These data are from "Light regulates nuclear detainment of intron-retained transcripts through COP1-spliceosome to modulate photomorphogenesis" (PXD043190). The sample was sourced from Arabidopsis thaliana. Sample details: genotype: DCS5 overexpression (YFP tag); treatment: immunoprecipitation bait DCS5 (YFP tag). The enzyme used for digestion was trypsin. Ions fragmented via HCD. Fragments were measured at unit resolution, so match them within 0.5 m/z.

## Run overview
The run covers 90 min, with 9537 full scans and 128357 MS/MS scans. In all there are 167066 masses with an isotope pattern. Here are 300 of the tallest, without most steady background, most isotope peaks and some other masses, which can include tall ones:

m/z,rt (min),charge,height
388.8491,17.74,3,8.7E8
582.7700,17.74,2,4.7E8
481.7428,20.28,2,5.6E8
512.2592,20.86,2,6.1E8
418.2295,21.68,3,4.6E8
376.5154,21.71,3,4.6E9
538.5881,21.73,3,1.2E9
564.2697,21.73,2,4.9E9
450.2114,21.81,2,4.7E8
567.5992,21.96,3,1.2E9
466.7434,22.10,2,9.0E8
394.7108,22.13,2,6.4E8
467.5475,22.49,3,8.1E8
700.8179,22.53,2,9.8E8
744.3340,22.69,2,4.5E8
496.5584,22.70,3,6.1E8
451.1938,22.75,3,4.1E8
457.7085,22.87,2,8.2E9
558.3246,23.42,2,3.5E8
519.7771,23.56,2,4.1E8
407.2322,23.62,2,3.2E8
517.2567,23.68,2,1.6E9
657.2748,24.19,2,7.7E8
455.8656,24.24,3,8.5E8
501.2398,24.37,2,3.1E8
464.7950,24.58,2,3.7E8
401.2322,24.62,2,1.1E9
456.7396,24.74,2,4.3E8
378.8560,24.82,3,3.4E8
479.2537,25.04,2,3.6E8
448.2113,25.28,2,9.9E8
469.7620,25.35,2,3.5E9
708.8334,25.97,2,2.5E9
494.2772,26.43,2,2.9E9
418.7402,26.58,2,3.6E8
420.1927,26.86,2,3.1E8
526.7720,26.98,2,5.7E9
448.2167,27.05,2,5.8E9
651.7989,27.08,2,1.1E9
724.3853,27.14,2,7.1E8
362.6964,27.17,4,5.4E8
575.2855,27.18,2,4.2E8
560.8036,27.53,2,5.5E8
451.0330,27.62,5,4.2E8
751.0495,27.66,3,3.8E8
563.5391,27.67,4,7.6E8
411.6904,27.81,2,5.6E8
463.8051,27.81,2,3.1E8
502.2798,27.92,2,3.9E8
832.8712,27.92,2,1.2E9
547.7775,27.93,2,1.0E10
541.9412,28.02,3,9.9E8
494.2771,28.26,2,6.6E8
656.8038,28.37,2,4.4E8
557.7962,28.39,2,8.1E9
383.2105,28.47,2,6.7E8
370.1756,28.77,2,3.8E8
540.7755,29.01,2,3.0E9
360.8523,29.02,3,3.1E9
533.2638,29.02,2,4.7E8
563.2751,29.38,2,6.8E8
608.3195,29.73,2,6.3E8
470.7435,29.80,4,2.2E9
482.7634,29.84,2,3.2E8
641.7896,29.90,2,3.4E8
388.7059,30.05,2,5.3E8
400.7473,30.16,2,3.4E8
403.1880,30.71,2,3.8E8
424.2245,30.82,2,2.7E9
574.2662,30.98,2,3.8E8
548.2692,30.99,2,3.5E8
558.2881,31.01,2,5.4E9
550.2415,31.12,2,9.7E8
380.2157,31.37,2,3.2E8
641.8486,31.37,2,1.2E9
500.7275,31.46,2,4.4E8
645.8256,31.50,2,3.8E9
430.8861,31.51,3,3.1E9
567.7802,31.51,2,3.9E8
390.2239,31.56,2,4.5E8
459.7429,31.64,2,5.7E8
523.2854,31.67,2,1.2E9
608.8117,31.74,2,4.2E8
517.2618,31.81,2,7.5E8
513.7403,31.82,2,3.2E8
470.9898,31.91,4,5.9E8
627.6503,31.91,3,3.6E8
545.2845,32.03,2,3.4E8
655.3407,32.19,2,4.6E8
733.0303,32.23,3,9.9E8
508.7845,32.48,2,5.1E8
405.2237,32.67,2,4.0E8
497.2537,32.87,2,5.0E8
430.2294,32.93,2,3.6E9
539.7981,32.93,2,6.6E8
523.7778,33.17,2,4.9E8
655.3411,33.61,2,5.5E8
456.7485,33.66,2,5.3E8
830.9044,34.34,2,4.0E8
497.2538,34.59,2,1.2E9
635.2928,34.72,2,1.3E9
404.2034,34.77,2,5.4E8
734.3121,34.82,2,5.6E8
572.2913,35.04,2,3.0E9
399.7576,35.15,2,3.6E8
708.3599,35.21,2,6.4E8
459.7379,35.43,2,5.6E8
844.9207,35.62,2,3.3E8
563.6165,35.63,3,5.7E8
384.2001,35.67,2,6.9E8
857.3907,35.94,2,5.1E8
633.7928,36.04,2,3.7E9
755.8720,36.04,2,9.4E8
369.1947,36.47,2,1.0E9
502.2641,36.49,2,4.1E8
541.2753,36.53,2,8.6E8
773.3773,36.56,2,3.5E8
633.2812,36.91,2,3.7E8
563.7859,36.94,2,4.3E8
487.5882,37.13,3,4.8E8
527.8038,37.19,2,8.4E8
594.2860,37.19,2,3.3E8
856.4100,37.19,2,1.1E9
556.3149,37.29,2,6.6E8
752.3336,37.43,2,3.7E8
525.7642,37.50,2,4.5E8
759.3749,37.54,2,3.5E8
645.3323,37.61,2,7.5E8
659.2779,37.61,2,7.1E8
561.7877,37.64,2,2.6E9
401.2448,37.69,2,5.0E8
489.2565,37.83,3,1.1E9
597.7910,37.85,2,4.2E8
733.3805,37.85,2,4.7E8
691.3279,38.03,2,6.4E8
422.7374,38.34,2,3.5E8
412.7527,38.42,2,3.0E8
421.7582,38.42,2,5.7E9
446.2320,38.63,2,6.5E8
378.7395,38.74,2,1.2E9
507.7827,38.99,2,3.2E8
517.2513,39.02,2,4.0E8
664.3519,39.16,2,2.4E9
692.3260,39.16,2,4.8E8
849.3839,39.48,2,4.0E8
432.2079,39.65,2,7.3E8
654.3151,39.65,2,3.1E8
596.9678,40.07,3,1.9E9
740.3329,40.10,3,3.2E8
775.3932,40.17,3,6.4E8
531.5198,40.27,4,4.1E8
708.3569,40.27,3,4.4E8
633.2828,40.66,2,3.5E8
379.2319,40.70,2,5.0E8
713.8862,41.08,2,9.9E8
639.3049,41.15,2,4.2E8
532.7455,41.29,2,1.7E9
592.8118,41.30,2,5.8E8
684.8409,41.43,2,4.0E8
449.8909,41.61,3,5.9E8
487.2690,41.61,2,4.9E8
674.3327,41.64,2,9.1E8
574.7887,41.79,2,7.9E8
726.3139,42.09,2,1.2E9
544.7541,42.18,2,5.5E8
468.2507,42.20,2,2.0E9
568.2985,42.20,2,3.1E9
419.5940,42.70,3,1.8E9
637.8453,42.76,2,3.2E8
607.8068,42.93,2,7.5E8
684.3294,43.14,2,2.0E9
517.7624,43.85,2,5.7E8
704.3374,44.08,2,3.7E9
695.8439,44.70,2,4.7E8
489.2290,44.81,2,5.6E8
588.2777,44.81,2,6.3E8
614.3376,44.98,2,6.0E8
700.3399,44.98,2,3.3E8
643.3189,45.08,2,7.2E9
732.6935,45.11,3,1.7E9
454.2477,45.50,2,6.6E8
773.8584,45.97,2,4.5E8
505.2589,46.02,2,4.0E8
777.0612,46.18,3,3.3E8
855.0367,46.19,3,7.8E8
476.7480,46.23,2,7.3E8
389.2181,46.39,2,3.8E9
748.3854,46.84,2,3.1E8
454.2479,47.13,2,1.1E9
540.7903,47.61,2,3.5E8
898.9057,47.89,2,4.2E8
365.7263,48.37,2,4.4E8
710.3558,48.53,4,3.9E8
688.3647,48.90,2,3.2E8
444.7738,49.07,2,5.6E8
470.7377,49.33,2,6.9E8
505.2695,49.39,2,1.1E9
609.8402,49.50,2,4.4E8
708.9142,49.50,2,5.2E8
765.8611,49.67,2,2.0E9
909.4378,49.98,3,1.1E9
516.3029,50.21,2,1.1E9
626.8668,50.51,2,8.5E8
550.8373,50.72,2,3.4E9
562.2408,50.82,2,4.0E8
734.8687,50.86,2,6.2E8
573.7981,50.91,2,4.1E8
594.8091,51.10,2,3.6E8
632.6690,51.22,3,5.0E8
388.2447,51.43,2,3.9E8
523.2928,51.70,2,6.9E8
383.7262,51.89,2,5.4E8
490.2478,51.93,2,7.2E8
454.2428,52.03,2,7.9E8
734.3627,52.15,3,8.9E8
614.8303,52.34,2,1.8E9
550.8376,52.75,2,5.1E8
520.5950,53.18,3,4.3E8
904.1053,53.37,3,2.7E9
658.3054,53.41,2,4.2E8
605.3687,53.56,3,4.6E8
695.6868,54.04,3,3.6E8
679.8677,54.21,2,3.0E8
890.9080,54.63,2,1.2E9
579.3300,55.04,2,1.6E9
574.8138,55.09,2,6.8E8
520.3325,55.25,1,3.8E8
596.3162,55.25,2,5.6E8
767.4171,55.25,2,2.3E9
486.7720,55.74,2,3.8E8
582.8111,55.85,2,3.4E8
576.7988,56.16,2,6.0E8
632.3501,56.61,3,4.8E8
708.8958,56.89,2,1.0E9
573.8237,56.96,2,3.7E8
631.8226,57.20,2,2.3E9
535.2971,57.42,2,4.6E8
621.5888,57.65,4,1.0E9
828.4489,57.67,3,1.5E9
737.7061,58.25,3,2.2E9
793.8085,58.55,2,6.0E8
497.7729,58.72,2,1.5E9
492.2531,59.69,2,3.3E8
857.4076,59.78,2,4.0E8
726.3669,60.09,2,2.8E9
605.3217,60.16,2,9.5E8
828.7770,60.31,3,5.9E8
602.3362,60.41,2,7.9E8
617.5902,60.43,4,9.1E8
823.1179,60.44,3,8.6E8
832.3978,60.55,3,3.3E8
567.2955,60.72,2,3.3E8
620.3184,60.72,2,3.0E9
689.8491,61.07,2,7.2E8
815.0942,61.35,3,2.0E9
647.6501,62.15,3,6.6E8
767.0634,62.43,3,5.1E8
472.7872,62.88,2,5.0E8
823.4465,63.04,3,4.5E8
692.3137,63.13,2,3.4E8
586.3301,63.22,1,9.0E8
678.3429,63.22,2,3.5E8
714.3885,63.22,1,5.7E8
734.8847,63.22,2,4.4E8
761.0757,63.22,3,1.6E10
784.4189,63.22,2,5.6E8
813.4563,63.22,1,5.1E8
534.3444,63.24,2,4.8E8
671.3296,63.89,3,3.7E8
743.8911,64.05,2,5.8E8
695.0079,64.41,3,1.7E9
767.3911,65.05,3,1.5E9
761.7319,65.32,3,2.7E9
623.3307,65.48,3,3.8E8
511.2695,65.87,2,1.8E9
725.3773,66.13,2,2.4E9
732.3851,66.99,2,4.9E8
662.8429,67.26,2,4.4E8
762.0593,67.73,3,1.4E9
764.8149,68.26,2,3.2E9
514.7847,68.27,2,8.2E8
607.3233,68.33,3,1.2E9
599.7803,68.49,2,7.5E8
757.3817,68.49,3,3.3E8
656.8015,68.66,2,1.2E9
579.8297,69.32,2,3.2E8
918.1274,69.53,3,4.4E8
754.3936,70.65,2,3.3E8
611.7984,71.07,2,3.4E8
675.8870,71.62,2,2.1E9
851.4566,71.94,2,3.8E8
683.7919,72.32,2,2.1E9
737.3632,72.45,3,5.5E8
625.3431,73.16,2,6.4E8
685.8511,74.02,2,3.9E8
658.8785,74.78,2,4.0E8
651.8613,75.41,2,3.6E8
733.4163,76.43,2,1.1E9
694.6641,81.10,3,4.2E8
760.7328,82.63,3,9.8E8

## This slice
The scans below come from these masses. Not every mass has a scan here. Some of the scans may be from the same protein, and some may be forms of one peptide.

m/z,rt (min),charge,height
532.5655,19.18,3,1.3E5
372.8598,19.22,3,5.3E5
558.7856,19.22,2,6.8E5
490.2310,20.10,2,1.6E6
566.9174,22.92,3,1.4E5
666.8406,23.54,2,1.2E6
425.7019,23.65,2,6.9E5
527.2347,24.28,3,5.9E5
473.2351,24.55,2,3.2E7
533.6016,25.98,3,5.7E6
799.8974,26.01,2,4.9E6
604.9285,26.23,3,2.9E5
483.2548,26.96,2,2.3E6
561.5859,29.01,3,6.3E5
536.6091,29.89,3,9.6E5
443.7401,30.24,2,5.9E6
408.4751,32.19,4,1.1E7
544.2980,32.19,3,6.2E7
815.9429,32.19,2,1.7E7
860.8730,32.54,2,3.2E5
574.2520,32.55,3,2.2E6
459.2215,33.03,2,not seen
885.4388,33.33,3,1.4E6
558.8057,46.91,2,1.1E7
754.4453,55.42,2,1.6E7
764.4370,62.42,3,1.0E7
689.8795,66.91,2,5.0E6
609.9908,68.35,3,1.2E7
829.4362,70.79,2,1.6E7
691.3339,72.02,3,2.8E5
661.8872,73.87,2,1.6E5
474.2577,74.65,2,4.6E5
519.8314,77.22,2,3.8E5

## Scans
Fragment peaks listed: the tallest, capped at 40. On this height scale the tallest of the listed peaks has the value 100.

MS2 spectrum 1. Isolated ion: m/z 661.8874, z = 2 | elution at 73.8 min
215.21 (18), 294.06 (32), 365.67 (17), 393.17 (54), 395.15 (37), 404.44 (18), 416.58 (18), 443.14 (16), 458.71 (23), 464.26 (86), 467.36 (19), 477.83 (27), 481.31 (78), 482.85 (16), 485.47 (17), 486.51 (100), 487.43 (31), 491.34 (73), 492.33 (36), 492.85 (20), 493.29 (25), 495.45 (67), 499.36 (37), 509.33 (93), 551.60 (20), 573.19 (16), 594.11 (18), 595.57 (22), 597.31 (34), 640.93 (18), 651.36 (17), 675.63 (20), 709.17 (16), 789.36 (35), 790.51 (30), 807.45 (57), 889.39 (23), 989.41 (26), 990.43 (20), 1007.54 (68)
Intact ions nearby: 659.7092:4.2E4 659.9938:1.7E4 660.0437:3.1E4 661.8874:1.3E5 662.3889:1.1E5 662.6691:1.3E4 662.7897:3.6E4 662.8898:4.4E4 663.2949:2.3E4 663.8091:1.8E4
Explained peaks:
mz,ion
509.33,b5
481.31,a5
491.34,b5-H2O
1007.54,b10
807.45,b8
393.17,b4-NH3
789.36,b8-H2O
989.41,b10-H2O
889.39,b9-NH3
990.43,b10-H2O iso1
Peptide matches:
- QPIAVPSNVTIAL - moderate
From: Large ribosomal subunit protein uL6c (RPL6, O23049), if the peptide is right

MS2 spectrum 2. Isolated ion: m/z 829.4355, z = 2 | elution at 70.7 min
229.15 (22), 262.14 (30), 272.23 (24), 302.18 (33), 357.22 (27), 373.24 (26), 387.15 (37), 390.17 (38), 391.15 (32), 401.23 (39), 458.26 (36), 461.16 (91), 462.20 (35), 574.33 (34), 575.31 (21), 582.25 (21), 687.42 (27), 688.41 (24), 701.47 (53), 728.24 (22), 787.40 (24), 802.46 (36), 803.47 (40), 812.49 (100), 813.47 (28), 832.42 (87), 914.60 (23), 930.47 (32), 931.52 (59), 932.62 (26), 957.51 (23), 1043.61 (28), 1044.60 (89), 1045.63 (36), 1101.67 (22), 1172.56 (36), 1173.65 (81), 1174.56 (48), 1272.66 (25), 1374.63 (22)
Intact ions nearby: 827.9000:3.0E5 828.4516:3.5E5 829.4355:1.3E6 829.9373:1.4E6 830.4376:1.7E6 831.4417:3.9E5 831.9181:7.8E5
Explained peaks:
mz,ion
461.16,y5
390.17,y4
387.15,b4
802.46,y8
458.26,a5
1172.56,y11
462.20,y5 iso1
574.33,y6
930.47,y9
262.14,y2
1043.61,y10
687.42,y7
373.24,y4-NH3
272.23,b3
728.24,b7
Peptide matches:
- ALSDVELQDLIAGADK - very high
From: Thylakoid lumenal 19 kDa protein, chloroplastic (At3g63540, P82658)

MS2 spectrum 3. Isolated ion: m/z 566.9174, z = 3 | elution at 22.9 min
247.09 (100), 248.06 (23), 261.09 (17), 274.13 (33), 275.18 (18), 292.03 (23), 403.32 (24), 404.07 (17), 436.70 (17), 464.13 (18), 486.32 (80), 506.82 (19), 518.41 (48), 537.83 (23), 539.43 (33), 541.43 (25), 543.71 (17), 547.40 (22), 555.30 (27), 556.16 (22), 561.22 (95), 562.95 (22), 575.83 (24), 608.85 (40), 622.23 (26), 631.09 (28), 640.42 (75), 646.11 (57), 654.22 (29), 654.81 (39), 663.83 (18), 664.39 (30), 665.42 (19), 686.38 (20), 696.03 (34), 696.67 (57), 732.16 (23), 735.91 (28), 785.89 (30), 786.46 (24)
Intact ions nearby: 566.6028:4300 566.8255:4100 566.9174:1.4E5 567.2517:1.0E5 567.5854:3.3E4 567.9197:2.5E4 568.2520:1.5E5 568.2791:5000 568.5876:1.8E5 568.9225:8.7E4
Explained peaks:
mz,ion
561.22,prec-H2O 3+
640.42,y10 2+
518.41,y8 2+
274.13,b2-H2O
664.39,b5
785.89,y12 2+
575.83,y9 2+
732.16,y6
292.03,b2
261.09,y2
Peptide matches:
- QYQEDM[Oxidation]RDENLNK - very high
From: phosphoribosylaminoimidazole carboxylase (At2g37690, O80937)

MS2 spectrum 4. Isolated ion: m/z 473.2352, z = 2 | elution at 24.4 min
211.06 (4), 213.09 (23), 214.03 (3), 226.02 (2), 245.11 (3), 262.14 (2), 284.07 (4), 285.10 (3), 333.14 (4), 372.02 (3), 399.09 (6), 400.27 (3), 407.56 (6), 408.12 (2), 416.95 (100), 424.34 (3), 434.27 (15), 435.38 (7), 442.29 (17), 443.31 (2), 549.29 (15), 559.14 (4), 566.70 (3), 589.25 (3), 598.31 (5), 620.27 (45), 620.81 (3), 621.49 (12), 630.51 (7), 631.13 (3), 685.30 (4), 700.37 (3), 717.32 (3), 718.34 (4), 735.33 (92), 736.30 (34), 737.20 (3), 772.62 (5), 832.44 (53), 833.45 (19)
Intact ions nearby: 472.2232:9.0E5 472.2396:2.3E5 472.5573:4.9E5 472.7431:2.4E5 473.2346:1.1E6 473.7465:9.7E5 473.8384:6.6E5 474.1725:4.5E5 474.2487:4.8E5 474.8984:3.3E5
Explained peaks:
mz,ion
416.95,y8 2+
735.33,y7
832.44,y8
620.27,y6
736.30,y7 iso1
833.45,y8 iso1
549.29,y5
434.27,y4
333.14,y3
718.34,y7-NH3
211.06,b2
717.32,y7-H2O
245.11,y2-NH3
262.14,y2
Peptide matches:
- IPDADTASR - very high
From: NERD domain-containing protein (C24_LOCUS5391, A0A5S9WS47)

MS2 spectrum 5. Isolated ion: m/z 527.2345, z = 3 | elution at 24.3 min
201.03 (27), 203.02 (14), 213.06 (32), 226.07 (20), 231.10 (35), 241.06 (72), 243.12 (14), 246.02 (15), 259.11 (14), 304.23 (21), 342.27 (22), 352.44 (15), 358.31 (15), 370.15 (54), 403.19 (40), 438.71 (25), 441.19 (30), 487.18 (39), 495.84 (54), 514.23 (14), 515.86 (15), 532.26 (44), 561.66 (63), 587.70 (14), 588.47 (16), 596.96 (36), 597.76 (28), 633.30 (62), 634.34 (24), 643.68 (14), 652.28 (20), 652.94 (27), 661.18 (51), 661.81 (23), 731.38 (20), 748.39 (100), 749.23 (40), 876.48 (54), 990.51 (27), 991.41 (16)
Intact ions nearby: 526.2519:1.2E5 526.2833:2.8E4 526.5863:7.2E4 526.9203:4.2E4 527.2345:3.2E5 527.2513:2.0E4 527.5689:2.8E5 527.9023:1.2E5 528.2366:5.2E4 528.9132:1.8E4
Explained peaks:
mz,ion
748.39,y6
241.06,b2-H2O
561.66,y9 2+
633.30,y5
876.48,y7
495.84,y8 2+
370.15,b3-H2O
661.18,y11 2+
532.26,y4
403.19,y3
749.23,y6 iso1
596.96,y10 2+
231.10,a2
441.19,b4-H2O or y11 3+
990.51,y8
438.71,y7 2+
634.34,y5 iso1
304.23,y2
652.28,y11-H2O 2+
731.38,y6-NH3
991.41,y8 iso1
515.86,b9-H2O 2+
259.11,b2
514.23,y4-H2O
Peptide matches:
- EEEAMNKDTEVER - very high
From: Protein CHUP1, chloroplastic (CHUP1, Q9LI74)

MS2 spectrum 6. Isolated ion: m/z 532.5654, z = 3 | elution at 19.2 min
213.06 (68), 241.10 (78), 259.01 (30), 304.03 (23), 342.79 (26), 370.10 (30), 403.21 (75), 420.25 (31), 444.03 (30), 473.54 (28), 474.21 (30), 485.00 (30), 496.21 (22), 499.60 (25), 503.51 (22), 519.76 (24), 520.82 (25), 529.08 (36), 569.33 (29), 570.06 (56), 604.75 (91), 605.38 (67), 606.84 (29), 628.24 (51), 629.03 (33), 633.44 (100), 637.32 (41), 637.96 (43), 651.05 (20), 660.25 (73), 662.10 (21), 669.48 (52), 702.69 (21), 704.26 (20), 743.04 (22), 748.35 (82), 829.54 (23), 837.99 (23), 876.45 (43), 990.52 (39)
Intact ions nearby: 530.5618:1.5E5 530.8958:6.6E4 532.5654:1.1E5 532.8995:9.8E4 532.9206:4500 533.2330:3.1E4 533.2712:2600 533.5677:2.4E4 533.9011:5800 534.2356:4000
Relative to scan 5, the neutral mass is about 15.99 Da heavier. Recurring here: scan 5's b2, y2, y3, y5, y6, y7, y8 and y8 2+. Shifted by that mass, divided by the ion's charge: that scan's y9 2+ to 569.33, y10 2+ to 604.75, y11 2+ to 669.48.
Explained peaks:
mz,ion
633.44,y5
604.75,y10 2+
748.35,y6
241.10,b2-H2O
403.21,y3
669.48,y11 2+
876.45,y7
637.96,b11-H2O 2+
990.52,y8
370.10,b3-H2O
259.01,b2
569.33,y9 2+
304.03,y2
496.21,y8 2+
Peptide matches:
- EEEAM[Oxidation]NKDTEVER - very high
From: Protein CHUP1, chloroplastic (CHUP1, Q9LI74)

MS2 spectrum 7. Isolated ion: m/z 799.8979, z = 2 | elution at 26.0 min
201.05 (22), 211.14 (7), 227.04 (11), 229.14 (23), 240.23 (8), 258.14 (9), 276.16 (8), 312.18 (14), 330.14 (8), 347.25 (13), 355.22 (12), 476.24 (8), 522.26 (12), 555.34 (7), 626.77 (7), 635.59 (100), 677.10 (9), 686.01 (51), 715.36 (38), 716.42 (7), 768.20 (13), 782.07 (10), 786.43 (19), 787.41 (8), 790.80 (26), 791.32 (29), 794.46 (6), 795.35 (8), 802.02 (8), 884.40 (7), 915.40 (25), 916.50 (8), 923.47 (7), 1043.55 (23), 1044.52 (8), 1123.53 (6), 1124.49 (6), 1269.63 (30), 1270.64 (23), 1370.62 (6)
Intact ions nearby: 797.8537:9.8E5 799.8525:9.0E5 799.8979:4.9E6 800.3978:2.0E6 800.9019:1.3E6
Explained peaks:
mz,ion
635.59,y12 2+
686.01,y13 2+
715.36,y7
1269.63,y12
790.80,prec-H2O 2+
915.40,y9
1270.64,y12 iso1
229.14,b2
1043.55,y10
201.05,a2
786.43,y8
312.18,b3-H2O
347.25,y3
522.26,y10 2+
677.10,y13-H2O 2+
258.14,y2-H2O
916.50,y9 iso1
795.35,b7-H2O
787.41,y8 iso1
276.16,y2
1044.52,y10 iso1
476.24,y4
211.14,b2-H2O
716.42,y7 iso1
884.40,b8
1123.53,b11
1370.62,y13
Peptide matches:
- EVTPEKEAPAAEAEK - very high
From: Patellin-1 (PATL1, Q56WK6)

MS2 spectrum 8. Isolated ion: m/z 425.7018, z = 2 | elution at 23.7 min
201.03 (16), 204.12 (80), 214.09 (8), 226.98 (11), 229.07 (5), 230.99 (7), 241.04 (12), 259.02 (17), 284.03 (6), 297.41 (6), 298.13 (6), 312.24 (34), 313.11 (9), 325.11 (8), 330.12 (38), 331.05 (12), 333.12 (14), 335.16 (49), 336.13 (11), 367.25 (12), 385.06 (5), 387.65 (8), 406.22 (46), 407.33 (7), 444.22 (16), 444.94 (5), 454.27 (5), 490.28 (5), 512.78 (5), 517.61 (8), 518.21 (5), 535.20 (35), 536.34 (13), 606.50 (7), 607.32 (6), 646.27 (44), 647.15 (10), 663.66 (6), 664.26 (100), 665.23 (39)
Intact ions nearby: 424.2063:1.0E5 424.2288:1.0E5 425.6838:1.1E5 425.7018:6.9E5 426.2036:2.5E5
Explained peaks:
mz,ion
664.26,y6
204.12,y2
335.16,y3
406.22,y4
665.23,y6 iso1
535.20,y5
333.12,y6 2+
536.34,y5 iso1
407.33,y4 iso1
298.13,b3-H2O
518.21,y5-NH3
Peptide matches:
- SVEEAMGK - very high
From: Phytochrome B (PHYB, P14713)

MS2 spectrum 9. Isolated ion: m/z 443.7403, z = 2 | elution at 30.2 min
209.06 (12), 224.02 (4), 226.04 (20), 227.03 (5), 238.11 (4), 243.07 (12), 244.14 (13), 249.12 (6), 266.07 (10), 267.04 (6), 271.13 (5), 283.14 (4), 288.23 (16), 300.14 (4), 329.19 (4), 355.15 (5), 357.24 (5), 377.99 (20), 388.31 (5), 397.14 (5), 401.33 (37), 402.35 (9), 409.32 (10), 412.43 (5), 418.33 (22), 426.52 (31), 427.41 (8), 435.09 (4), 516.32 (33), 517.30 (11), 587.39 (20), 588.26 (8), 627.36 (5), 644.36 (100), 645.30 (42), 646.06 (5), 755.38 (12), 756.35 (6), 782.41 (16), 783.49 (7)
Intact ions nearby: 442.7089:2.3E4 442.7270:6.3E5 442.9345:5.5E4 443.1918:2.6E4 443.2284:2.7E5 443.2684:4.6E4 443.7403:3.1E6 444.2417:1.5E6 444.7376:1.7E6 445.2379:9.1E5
Explained peaks:
mz,ion
644.36,y6
645.30,y6 iso1
401.33,y3
516.32,y4
226.04,b2-NH3
587.39,y5
288.23,y2
755.38,y7-NH3
243.07,b2
517.30,y4 iso1
402.35,y3 iso1
588.26,y5 iso1
756.35,y7-NH3 iso1
271.13,y2-NH3
627.36,y6-NH3
300.14,b3
283.14,b3-NH3
Peptide matches:
- NQGADLIR - very high
From: Exocyst complex component SEC8 (SEC8, Q93YU5)

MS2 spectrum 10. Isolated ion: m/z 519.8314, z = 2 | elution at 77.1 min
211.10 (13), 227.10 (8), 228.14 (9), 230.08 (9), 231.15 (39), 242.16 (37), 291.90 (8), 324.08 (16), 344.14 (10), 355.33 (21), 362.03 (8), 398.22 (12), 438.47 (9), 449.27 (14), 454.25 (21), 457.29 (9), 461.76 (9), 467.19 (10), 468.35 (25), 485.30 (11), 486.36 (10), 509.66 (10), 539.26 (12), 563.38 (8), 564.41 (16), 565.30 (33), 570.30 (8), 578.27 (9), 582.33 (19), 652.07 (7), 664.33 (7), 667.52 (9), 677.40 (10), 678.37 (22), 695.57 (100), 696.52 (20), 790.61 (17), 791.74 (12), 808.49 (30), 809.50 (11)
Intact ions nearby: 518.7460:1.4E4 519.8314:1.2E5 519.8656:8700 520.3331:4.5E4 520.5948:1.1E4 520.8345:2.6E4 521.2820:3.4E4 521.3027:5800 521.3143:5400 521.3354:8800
Explained peaks:
mz,ion
695.57,b7
231.15,y2
242.16,b2
565.30,b6-NH3
808.49,b8
678.37,b7-NH3
696.52,b7 iso1
582.33,b6
564.41,b6-H2O
398.22,b4
809.50,b8 iso1
485.30,b5
467.19,b5-H2O
677.40,b7-H2O
344.14,y3
457.29,y4
Peptide matches:
- LQVGSPIIIV - very high
From: Protein CHLORORESPIRATORY REDUCTION 42, chloroplastic (CRR42, F4K6X0)

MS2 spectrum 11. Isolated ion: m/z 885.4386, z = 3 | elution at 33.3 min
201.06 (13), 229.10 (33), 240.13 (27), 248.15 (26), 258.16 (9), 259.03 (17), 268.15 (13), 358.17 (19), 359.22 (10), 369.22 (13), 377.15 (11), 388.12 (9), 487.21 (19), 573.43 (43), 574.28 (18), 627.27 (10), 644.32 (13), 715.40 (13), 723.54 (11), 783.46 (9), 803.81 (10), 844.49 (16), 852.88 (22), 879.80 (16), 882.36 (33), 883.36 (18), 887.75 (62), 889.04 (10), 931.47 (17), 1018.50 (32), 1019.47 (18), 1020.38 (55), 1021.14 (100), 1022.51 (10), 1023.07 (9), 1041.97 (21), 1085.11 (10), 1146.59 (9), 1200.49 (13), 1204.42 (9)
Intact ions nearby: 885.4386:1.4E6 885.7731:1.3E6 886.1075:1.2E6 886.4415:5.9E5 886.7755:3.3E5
Explained peaks:
mz,ion
1020.38,y20 2+
573.43,y5
229.10,b2
882.36,b8
1018.50,y10
248.15,y2
1041.97,b20 2+
487.21,b4
358.17,b3
574.28,y5 iso1
1019.47,y10 iso1
883.36,b8 iso1
931.47,y9
844.49,y8
879.80,prec-H2O 3+
201.06,a2
715.40,y7
644.32,y6
377.15,y3
723.54,y21 3+
627.27,y6-NH3
1022.51,a10
1146.59,y11
783.46,b7
Peptide matches:
- VEEEKPAVPAAEEEKSSEAAPVETK - very high
From: Patellin-1 (PATL1, Q56WK6)

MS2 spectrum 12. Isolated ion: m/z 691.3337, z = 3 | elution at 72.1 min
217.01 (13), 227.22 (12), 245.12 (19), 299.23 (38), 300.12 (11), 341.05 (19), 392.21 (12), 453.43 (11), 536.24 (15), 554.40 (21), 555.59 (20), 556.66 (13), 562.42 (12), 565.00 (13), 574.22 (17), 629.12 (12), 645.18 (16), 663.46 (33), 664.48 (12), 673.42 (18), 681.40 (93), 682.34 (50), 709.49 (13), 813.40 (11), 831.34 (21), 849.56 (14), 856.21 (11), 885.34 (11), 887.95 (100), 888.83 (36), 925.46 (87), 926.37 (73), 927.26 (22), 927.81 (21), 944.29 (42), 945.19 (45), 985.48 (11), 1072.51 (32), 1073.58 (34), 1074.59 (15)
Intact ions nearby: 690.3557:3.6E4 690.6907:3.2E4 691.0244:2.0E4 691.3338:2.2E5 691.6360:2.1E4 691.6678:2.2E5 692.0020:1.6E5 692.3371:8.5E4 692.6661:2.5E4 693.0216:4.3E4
Explained peaks:
mz,ion
681.40,y5
925.46,y7
682.34,y5 iso1
944.29,y16 2+
299.23,b3
1072.51,y8
574.22,b11 2+
Peptide matches:
- NAIGGQDTDKFPFPFFDR - high
From: Phytochrome B (PHYB, P14713) (or a close relative)

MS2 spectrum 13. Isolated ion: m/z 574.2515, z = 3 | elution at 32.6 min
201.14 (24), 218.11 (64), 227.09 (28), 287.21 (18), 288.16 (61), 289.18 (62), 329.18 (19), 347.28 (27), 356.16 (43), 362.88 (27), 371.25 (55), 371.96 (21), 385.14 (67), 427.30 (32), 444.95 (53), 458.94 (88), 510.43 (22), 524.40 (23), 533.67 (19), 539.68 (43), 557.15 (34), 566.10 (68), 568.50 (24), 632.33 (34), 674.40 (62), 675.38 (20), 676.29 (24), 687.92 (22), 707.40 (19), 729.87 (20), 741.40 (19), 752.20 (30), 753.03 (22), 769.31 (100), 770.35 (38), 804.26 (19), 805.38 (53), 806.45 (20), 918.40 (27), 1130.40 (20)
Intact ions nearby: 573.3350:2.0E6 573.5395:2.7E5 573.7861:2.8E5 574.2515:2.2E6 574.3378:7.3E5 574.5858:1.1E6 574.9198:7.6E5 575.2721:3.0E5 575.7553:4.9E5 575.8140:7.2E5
Explained peaks:
mz,ion
769.31,b6
458.94,b7 2+
385.14,b6 2+
218.11,y2 or a2
674.40,y6
805.38,y7
770.35,b6 iso1
632.33,b5
752.20,b12 2+
347.28,y3
201.14,y2-NH3
568.50,prec-H2O 3+
524.40,b8 2+
687.92,b11 2+
675.38,y6 iso1
1130.40,b9-H2O
806.45,y7 iso1
741.40,a6
804.26,y13 2+
329.18,y3-H2O
287.21,y5 2+
Peptide matches:
- NMDRDHFMTPEEAK - very high
From: ATP-dependent Clp protease proteolytic subunit 2, mitochondrial (CLPP2, Q9FN42)

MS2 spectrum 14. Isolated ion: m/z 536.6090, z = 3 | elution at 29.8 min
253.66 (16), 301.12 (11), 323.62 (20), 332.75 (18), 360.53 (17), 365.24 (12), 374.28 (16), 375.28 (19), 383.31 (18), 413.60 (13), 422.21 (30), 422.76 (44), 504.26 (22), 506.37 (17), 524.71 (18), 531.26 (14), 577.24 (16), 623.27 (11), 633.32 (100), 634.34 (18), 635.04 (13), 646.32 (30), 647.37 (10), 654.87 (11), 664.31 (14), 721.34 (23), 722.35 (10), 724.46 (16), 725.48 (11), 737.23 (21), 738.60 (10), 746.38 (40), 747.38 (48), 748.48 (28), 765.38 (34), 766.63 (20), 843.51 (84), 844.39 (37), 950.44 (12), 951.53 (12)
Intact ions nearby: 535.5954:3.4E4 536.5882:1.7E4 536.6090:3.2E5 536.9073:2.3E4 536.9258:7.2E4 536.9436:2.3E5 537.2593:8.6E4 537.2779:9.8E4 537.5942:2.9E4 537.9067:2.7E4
Explained peaks:
mz,ion
633.32,y5
843.51,y7
747.38,b7-H2O
746.38,y6
844.39,y7 iso1
765.38,b7
646.32,b6-H2O
422.21,y7 2+
748.48,b7-H2O iso1
504.26,y4
375.28,y3
383.31,b7 2+
634.34,y5 iso1
332.75,b6 2+
506.37,b4
253.66,b4 2+
577.24,b5
664.31,b6
647.37,b6-H2O iso1
Peptide matches:
- HRPDASTPIEETVR - very high
From: Probable voltage-gated potassium channel subunit beta (KAB1, O23016)

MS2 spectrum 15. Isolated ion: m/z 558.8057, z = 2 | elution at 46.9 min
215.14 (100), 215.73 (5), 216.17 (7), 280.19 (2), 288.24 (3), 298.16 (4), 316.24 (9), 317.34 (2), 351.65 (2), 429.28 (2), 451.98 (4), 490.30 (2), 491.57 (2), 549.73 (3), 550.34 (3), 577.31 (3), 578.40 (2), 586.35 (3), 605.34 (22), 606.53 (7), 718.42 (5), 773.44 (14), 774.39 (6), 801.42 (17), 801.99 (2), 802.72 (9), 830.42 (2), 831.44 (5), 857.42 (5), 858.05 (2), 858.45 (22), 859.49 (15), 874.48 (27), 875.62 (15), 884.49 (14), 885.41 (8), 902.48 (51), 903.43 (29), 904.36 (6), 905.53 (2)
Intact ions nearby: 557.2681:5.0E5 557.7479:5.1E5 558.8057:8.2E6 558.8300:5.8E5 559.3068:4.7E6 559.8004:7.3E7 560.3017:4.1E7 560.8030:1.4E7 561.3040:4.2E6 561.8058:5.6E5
Explained peaks:
mz,ion
215.14,y2
902.48,b8
903.43,b8 iso1
874.48,a8
605.34,b5
801.42,b7
773.44,a7
884.49,b8-H2O
316.24,y3
606.53,b5 iso1
831.44,y8
298.16,y3-H2O
549.73,prec-H2O 2+
577.31,a5
351.65,b6 2+
Peptide matches:
- REFTAPVTPV - very high
From: Patellin-1 (PATL1, Q56WK6)

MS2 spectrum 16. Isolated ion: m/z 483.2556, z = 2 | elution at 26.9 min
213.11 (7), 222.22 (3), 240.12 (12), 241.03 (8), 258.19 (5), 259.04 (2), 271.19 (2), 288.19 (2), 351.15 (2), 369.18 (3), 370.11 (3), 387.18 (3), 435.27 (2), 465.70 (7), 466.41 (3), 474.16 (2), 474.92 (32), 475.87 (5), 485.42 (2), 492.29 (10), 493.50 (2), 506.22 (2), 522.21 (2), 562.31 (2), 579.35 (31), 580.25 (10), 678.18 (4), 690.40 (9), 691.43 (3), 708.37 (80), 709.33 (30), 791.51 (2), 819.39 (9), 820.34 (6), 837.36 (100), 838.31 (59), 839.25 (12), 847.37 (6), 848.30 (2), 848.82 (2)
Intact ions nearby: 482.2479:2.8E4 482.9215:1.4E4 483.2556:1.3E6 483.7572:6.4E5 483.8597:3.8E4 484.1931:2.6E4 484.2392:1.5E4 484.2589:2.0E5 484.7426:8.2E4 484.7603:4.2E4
Explained peaks:
mz,ion
837.36,y7
708.37,y6
838.31,y7 iso1
579.35,y5
709.33,y6 iso1
240.12,b2-H2O
580.25,y5 iso1
492.29,y4
690.40,y6-H2O
819.39,y7-H2O
258.19,b2
678.18,b6
387.18,b3
370.11,b3-NH3
369.18,b3-H2O
271.19,y2-NH3
791.51,b7
435.27,y3
288.19,y2
Peptide matches:
- KEESGFLR - very high
From: Large ribosomal subunit protein uL6c (RPL6, O23049)

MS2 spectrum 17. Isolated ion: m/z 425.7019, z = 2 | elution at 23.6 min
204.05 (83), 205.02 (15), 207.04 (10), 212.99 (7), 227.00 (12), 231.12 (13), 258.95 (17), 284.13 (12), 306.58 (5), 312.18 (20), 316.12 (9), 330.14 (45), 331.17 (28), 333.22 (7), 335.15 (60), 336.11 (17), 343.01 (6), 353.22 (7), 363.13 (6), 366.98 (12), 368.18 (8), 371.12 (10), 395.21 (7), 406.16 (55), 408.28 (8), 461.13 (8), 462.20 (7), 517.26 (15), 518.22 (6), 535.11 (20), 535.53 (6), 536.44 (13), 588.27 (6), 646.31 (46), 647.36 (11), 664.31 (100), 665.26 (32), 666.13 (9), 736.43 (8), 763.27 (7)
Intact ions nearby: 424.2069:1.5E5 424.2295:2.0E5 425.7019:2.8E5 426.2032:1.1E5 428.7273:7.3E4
The same precursor as scan 8 and at about the same time. The peaks in common include scan 8's y2, y3, y4, y5 and y6.
Explained peaks:
mz,ion
664.31,y6
204.05,y2
335.15,y3
406.16,y4
665.26,y6 iso1
535.11,y5
517.26,y5-H2O
316.12,b3
763.27,y7
Peptide matches:
- SVEEAMGK - very high
From: Phytochrome B (PHYB, P14713)

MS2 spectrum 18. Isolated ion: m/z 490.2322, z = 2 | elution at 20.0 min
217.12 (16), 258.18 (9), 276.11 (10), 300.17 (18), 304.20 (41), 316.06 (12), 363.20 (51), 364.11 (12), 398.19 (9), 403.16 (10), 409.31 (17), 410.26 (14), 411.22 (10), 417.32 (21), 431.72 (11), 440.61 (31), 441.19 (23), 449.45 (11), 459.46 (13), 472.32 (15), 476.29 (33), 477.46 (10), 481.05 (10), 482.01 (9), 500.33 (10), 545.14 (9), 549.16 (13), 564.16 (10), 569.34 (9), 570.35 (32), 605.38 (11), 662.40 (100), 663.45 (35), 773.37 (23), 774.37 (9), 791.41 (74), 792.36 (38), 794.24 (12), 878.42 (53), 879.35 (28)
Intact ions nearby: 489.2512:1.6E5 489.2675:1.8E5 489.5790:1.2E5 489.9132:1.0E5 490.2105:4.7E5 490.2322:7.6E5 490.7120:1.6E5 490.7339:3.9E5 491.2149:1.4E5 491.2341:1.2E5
Explained peaks:
mz,ion
662.40,y6
791.41,y7
878.42,y8
363.20,y3
792.36,y7 iso1
663.45,y6 iso1
476.29,y4
879.35,y8 iso1
773.37,y7-H2O
300.17,b3-H2O
364.11,y3 iso1
605.38,y5
477.46,y4 iso1
276.11,y2
258.18,y2-H2O
Peptide matches:
- TSEGEISEK - very high
From: Calvin cycle protein CP12-1, chloroplastic (CP12-1, O22914)

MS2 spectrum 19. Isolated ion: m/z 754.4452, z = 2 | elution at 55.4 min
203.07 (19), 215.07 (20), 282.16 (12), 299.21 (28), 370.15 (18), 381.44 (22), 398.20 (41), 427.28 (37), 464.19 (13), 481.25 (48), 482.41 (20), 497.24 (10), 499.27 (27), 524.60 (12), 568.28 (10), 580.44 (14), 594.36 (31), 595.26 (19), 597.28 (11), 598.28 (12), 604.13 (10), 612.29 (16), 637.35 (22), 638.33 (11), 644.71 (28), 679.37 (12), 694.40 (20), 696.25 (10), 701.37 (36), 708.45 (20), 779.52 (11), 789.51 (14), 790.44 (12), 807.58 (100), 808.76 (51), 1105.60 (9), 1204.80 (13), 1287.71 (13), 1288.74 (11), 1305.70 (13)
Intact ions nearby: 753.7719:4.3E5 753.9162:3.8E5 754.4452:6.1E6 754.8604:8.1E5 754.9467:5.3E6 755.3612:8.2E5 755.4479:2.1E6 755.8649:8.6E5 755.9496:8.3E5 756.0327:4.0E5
Explained peaks:
mz,ion
807.58,b8
808.76,b8 iso1
427.28,b4
701.37,y7
299.21,b3
499.27,y5-H2O
637.35,b6
708.45,b7
203.07,y2
789.51,b8-H2O
1305.70,b13
1204.80,b12
1287.71,b13-H2O
282.16,b3-NH3
779.52,a8
638.33,b6 iso1
1105.60,b11
Peptide matches:
- IGKQPIAVPSNVTIA - very high
From: Large ribosomal subunit protein uL6c (RPL6, O23049)

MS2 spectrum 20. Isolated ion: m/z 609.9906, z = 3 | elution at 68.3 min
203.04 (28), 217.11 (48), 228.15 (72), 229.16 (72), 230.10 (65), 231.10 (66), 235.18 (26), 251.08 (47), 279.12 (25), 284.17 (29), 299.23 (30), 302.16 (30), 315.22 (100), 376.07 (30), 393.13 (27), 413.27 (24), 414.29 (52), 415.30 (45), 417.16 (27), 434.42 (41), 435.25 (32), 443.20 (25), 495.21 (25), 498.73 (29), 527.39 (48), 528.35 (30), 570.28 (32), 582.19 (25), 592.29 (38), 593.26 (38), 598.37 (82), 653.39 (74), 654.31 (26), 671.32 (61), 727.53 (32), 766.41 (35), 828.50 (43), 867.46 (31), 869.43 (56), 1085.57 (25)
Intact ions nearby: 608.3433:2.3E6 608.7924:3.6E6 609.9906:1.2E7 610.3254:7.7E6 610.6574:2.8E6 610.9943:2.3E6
Explained peaks:
mz,ion
315.22,y3
598.37,y6
414.29,y4
217.11,b2
527.39,y5
828.50,y8
727.53,y7
Peptide matches:
- DTPLTEETITEAIVKPA - very high
From: Patellin-1 (PATL1, Q56WK6)

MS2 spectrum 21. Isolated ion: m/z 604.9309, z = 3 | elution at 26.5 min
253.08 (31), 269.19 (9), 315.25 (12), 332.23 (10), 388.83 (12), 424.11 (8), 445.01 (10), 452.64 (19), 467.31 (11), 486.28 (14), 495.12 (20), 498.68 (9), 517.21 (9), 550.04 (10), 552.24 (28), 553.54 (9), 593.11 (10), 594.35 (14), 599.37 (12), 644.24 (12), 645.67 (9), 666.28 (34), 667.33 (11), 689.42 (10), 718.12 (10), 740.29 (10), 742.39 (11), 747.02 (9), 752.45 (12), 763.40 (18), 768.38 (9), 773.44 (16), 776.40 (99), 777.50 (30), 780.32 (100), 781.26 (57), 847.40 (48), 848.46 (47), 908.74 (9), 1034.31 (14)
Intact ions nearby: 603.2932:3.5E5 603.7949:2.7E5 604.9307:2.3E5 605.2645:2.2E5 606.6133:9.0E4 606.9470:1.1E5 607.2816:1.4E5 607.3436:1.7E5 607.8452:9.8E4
Explained peaks:
mz,ion
780.32,b9
776.40,y7
781.26,b9 iso1
847.40,y8
666.28,b8
253.08,b2
777.50,y7 iso1
552.24,b7
495.12,b6
752.45,y15 2+
388.83,y7 2+
667.33,b8 iso1
689.42,y6
332.23,y3
517.21,y9 2+
424.11,b5
Peptide matches:
- DHGGGAGNNWASGYHQGK - very high
From: Tubulin gamma-2 chain (TUBG2, P38558) (or a close relative)

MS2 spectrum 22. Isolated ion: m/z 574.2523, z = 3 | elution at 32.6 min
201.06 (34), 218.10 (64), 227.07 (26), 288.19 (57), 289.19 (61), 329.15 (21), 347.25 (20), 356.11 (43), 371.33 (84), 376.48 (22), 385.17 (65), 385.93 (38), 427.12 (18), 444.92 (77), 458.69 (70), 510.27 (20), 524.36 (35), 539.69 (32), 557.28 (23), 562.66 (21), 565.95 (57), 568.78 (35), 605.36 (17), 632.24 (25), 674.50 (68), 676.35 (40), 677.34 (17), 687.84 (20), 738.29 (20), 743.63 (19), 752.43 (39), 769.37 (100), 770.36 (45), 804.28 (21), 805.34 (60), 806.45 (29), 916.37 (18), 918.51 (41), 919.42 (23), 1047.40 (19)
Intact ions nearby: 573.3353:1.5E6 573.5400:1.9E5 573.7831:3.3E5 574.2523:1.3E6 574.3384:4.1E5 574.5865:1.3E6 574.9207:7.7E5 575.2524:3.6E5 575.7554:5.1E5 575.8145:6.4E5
The same precursor as scan 13 and at about the same time. Recurring here: that scan's b7 2+, b8 2+, b11 2+, b12 2+, y3, y6, y7 and y13 2+.
Explained peaks:
mz,ion
769.37,b6
458.69,b7 2+
674.50,y6
385.17,b6 2+
218.10,y2
805.34,y7
770.36,b6 iso1
752.43,b12 2+
524.36,b8 2+
806.45,y7 iso1
632.24,b5
804.28,y13 2+
329.15,y3-H2O
687.84,b11 2+
347.25,y3
738.29,y12 2+
1047.40,b8
916.37,b7
Peptide matches:
- NMDRDHFMTPEEAK - very high
From: ATP-dependent Clp protease proteolytic subunit 2, mitochondrial (CLPP2, Q9FN42)

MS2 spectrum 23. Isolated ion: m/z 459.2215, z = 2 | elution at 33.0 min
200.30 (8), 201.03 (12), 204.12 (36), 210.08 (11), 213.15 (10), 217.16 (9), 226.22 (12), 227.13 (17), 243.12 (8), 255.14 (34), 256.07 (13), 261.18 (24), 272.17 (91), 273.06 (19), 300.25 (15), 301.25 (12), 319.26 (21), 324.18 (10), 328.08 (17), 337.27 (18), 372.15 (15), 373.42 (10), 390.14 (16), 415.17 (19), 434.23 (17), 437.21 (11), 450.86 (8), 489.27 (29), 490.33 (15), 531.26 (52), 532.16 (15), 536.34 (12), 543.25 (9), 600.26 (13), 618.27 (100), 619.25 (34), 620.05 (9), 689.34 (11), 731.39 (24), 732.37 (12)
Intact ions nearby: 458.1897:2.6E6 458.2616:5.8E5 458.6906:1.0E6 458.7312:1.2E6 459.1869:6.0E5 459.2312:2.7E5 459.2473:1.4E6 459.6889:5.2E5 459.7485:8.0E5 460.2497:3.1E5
Explained peaks:
mz,ion
618.27,y6
272.17,a2
531.26,y5
204.12,y2
619.25,y6 iso1
731.39,y7
319.26,y3
434.23,y4
300.25,b2
532.16,y5 iso1
600.26,y6-H2O
732.37,y7 iso1
Peptide matches:
- WISPDDGK - very high
From: Cytochrome P450 86A2 (CYP86A2, O23066)

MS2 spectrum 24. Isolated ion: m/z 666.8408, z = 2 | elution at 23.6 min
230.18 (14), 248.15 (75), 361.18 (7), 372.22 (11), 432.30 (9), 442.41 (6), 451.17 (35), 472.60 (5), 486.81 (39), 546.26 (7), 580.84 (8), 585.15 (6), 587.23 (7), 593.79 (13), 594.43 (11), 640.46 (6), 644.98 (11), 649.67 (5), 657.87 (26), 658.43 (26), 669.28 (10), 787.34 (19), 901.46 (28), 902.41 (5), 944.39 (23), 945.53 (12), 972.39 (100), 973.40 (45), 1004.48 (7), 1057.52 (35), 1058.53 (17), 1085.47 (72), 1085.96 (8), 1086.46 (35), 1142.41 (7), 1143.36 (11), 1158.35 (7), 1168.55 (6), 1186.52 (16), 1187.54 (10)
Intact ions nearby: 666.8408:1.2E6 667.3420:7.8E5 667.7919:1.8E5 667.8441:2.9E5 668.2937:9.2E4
Explained peaks:
mz,ion
972.39,b9
248.15,y2
1085.47,b10
973.40,b9 iso1
486.81,b9 2+
1057.52,a10
451.17,b8 2+
901.46,b8
657.87,prec-H2O 2+
944.39,a9
787.34,b7
1186.52,b11
230.18,y2-H2O
593.79,b11 2+
1187.54,b11 iso1
432.30,y4
580.84,y10 2+
546.26,y5
1004.48,y9
361.18,y3
587.23,b5
640.46,b6-H2O
1168.55,b11-H2O
902.41,b8 iso1
Peptide matches:
- ATREEAENAITK - very high
From: RRM domain-containing protein (AXX17_At2g31980, A0A178W0G5)

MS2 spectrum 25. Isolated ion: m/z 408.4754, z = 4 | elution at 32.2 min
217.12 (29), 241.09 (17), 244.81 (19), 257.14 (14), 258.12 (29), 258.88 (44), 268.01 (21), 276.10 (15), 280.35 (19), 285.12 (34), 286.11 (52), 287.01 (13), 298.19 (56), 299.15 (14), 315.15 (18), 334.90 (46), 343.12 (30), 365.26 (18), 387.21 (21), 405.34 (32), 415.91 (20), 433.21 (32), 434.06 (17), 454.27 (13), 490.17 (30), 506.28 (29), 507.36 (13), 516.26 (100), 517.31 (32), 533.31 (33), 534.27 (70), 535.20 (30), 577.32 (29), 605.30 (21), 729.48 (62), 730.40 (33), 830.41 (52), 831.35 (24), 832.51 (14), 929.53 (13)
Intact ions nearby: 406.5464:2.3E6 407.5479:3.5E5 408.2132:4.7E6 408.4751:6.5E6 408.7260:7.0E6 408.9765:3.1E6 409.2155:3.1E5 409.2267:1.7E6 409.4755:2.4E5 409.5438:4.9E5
Compared with scan 15, this peptide measures about 514.28 Da heavier. The peaks in common include scan 15's b5. Shifted by that mass: that scan's y2 to 729.48 (y6 here), y3 to 830.41 (y7 here).
Explained peaks:
mz,ion
516.26,b4-H2O or y4-NH3
534.27,b4
729.48,y6
286.11,b2
830.41,y7
730.40,y6 iso1
533.31,y4
405.34,y3 or a3
433.21,b3
343.12,y9 3+
535.20,b4 iso1
506.28,a4
577.32,a5
217.12,b3 2+
258.12,a2 or y2-H2O
831.35,y7 iso1
605.30,b5
387.21,y3-H2O
415.91,y7 2+
365.26,y6 2+
276.10,y2
929.53,y8
Peptide matches:
- REFTAPVTPVKEEK - very high
From: Patellin-1 (PATL1, Q56WK6)

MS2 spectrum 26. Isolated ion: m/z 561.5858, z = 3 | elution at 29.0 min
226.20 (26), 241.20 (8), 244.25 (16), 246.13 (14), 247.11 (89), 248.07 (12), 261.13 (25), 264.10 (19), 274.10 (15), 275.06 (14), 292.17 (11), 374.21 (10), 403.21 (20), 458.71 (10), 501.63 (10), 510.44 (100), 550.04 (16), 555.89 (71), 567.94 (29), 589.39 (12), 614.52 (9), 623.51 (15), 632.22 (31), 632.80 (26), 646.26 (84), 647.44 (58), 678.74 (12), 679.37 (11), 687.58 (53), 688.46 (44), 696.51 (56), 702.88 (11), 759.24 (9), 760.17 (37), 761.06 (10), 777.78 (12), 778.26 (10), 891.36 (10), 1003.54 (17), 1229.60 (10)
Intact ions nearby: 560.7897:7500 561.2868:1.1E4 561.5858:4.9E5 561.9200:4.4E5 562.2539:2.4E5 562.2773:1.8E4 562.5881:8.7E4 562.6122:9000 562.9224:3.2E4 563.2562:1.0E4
Relative to scan 3, the neutral mass is about 15.99 Da lighter. Recurring here: that scan's b2 and y2. Shifted by that mass, divided by the ion's charge: that scan's y8 2+ to 510.44, y9 2+ to 567.94, y10 2+ to 632.22, y12 2+ to 777.78.
Explained peaks:
mz,ion
510.44,y8 2+
646.26,b5-H2O or b10-H2O 2+
555.89,prec-H2O 3+
696.51,y11 2+
632.22,y10 2+
567.94,y9 2+
261.13,y2
403.21,b3-NH3
264.10,a2
623.51,y10-H2O 2+
274.10,b2-H2O
589.39,b9-H2O 2+
777.78,y12 2+
702.88,b11-H2O 2+
292.17,b2
374.21,y3
Peptide matches:
- QYQEDMRDENLNK - very high
From: phosphoribosylaminoimidazole carboxylase (At2g37690, O80937)

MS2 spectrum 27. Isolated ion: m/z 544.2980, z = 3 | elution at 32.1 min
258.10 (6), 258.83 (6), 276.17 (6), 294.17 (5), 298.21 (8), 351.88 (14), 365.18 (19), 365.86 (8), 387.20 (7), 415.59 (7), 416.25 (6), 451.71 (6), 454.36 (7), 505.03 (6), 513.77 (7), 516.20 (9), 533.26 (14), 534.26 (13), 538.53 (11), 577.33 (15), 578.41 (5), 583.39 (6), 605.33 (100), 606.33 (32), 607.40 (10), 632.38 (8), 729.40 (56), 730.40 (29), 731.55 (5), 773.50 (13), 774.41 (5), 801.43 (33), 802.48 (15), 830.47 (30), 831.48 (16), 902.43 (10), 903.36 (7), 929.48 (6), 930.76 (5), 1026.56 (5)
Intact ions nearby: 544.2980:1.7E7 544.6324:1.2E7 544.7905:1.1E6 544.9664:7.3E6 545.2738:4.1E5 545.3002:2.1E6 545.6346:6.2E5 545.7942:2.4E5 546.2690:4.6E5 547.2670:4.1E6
Same neutral mass as scan 25, in a different charge state and at about the same time. Shared peaks include that scan's b5, y2, y4, y6, y6 2+, y7, y7 2+ and y8.
Explained peaks:
mz,ion
605.33,b5
729.40,y6
801.43,b7
606.33,b5 iso1
830.47,y7
730.40,y6 iso1
365.18,y6 2+
831.48,y7 iso1
577.33,a5
802.48,b7 iso1
351.88,b6 2+
533.26,y4
538.53,prec-H2O 3+
902.43,b8
516.20,b4-H2O or y4-NH3
632.38,y5
415.59,y7 2+
903.36,b8 iso1
513.77,y9 2+
387.20,y3-H2O
451.71,b8 2+
276.17,y2
929.48,y8
1026.56,y9
Peptide matches:
- REFTAPVTPVKEEK - very high
From: Patellin-1 (PATL1, Q56WK6)

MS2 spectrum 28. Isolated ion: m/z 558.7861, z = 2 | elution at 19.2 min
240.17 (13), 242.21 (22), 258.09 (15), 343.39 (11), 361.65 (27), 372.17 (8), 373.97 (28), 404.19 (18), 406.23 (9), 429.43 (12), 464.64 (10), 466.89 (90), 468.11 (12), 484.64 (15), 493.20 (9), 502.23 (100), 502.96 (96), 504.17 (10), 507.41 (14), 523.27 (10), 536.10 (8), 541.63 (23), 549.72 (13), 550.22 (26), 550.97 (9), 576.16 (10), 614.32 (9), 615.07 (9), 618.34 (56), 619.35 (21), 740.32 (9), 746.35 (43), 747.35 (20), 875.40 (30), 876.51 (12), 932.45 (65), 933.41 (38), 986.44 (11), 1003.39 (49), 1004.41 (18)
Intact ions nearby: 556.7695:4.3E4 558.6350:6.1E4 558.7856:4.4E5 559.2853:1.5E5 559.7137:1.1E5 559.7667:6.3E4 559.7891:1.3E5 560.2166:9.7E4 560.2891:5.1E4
Explained peaks:
mz,ion
502.23,y9 2+
466.89,y8 2+
932.45,y8
618.34,y5
1003.39,y9
746.35,y6
933.41,y8 iso1
875.40,y7
373.97,y6 2+
242.21,b3
619.35,y5 iso1
747.35,y6 iso1
404.19,y3
1004.41,y9 iso1
549.72,prec-H2O 2+
876.51,y7 iso1
986.44,y9-NH3
614.32,b6
Peptide matches:
- IAGEKDVNDR - very high
From: Nuclear pore complex protein NUP205 (NUP205, F4KBW6)

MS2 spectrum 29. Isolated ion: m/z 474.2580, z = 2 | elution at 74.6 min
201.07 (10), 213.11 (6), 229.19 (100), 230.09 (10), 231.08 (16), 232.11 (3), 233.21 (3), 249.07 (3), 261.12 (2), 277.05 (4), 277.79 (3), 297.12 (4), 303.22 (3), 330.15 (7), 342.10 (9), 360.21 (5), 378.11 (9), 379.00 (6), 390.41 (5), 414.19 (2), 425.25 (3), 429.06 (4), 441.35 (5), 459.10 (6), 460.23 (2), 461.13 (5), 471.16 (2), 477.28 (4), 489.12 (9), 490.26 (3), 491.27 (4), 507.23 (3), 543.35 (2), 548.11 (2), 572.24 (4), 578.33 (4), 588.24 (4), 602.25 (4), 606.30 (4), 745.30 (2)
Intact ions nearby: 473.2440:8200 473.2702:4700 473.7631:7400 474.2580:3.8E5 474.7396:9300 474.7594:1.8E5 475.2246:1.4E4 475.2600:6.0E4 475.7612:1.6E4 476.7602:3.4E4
Explained peaks:
mz,ion
229.19,y2 or b2
201.07,a2
342.10,y3
489.12,y4
330.15,b3
459.10,b4
606.30,b5
588.24,b5-H2O
490.26,y4 iso1
460.23,b4 iso1
Peptide matches:
- VETEFLPL - high
From: Probable voltage-gated potassium channel subunit beta (KAB1, O23016)

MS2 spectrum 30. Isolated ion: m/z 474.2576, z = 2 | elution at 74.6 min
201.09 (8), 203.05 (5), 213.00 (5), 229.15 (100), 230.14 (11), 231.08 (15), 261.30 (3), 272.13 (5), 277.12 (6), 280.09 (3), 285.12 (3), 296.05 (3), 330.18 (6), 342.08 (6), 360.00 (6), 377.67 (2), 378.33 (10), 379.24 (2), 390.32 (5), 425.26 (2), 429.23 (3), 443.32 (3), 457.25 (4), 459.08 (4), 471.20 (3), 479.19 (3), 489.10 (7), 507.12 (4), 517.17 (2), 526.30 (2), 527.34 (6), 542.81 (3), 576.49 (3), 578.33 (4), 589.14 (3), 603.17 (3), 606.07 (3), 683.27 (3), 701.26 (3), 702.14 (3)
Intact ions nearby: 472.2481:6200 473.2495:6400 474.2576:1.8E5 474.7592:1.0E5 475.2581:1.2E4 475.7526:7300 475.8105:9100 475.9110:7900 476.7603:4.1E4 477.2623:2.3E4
Same precursor as scan 29 and at about the same time. The peaks in common include scan 29's b3, b4, b5 and y3.
Explained peaks:
mz,ion
229.15,y2 or b2
201.09,a2
330.18,b3
342.08,y3
459.08,b4
606.07,b5
Peptide matches:
- VETEFLPL - high
From: Probable voltage-gated potassium channel subunit beta (KAB1, O23016)

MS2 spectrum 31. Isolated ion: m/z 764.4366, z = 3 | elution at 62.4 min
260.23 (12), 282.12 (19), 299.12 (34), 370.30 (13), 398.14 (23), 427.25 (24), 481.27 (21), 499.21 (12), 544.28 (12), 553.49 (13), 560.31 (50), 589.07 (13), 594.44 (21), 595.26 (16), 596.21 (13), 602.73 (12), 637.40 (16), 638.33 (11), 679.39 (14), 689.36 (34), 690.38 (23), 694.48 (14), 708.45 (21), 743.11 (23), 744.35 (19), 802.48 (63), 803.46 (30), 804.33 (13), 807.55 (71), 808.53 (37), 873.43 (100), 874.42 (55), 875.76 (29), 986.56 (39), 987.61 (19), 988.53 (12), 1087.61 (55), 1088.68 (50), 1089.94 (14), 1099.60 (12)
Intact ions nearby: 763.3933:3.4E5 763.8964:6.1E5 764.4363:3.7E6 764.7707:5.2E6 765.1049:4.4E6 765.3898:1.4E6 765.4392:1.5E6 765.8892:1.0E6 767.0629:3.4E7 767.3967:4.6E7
Against scan 19, the neutral mass is about 783.41 Da heavier. Shared peaks include that scan's b3, b4, b6, b7 and b8. Shifted by that mass: scan 19's y2 to 986.56 (y9 here).
Explained peaks:
mz,ion
873.43,y8
807.55,b8
802.48,y7
1087.61,y10
874.42,y8 iso1
560.31,y5
986.56,y9
808.53,b8 iso1
299.12,b3
689.36,y6
803.46,y7 iso1
427.25,b4
743.11,y14 2+
708.45,b7
282.12,b3-NH3
987.61,y9 iso1
637.40,b6
694.48,y13 2+
1089.94,y21 2+
553.49,b11 2+
260.23,y2
602.73,b12 2+
544.28,y10 2+ or b11-H2O 2+
Peptide matches:
- IGKQPIAVPSNVTIALEGQDLK - very high
From: Large ribosomal subunit protein uL6c (RPL6, O23049)

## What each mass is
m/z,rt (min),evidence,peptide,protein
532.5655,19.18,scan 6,EEEAM[Oxidation]NKDTEVER,CHUP1
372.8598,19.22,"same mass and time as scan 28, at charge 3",IAGEKDVNDR,NUP205
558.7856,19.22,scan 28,IAGEKDVNDR,NUP205
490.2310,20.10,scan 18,TSEGEISEK,CP12-1
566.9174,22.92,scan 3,QYQEDM[Oxidation]RDENLNK,phosphoribosylaminoimidazole carboxylase (O80937)
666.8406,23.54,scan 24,ATREEAENAITK,RRM domain-containing protein (A0A178W0G5)
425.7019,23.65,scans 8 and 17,SVEEAMGK,PHYB
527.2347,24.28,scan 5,EEEAMNKDTEVER,CHUP1
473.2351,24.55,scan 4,IPDADTASR,NERD domain-containing protein (A0A5S9WS47)
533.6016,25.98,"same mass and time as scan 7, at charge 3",EVTPEKEAPAAEAEK,PATL1
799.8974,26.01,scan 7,EVTPEKEAPAAEAEK,PATL1
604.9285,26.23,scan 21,DHGGGAGNNWASGYHQGK,TUBG2 (or a close relative)
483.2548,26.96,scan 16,KEESGFLR,RPL6
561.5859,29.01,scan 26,QYQEDMRDENLNK,phosphoribosylaminoimidazole carboxylase (O80937)
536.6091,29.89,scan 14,HRPDASTPIEETVR,KAB1
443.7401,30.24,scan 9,NQGADLIR,SEC8
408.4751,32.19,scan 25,REFTAPVTPVKEEK,PATL1
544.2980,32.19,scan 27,REFTAPVTPVKEEK,PATL1
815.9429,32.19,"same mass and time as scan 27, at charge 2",REFTAPVTPVKEEK,PATL1
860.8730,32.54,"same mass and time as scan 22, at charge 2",NMDRDHFMTPEEAK,CLPP2
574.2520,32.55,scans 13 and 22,NMDRDHFMTPEEAK,CLPP2
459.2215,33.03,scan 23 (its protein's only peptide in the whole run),WISPDDGK,CYP86A2 (rests on one peptide)
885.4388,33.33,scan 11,VEEEKPAVPAAEEEKSSEAAPVETK,PATL1
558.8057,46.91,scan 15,REFTAPVTPV,PATL1
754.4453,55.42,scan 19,IGKQPIAVPSNVTIA,RPL6
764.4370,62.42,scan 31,IGKQPIAVPSNVTIALEGQDLK,RPL6
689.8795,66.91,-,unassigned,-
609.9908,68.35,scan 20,DTPLTEETITEAIVKPA,PATL1
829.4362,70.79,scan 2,ALSDVELQDLIAGADK,At3g63540
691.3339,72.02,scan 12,NAIGGQDTDKFPFPFFDR,PHYB (or a close relative)
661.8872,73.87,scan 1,QPIAVPSNVTIAL (uncertain),"RPL6, if the peptide is right"
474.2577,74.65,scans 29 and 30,VETEFLPL,KAB1
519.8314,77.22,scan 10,LQVGSPIIIV,CRR42

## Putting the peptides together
- Scans 7, 11, 15, 20, 25 and 27: 5 peptides of Patellin-1 (PATL1, Q56WK6). These scans cover residues 54-68, 111-124, 153-177 and 466-482 of its 573 residues.
- Scans 8, 12 and 17: 2 peptides of Phytochrome B (PHYB, P14713). These scans cover residues 690-697 and 859-876 of its 1172 residues. 1 of the peptides could also come from a close relative.
- Scans 14, 29 and 30: 2 peptides of Probable voltage-gated potassium channel subunit beta (KAB1, O23016). These scans cover residues 122-135 and 189-196 of its 328 residues.
- Scans 16, 19 and 31: 3 peptides of Large ribosomal subunit protein uL6c (RPL6, O23049). These scans cover residues 46-67 and 87-94 of its 223 residues. Scan 1 may belong here too.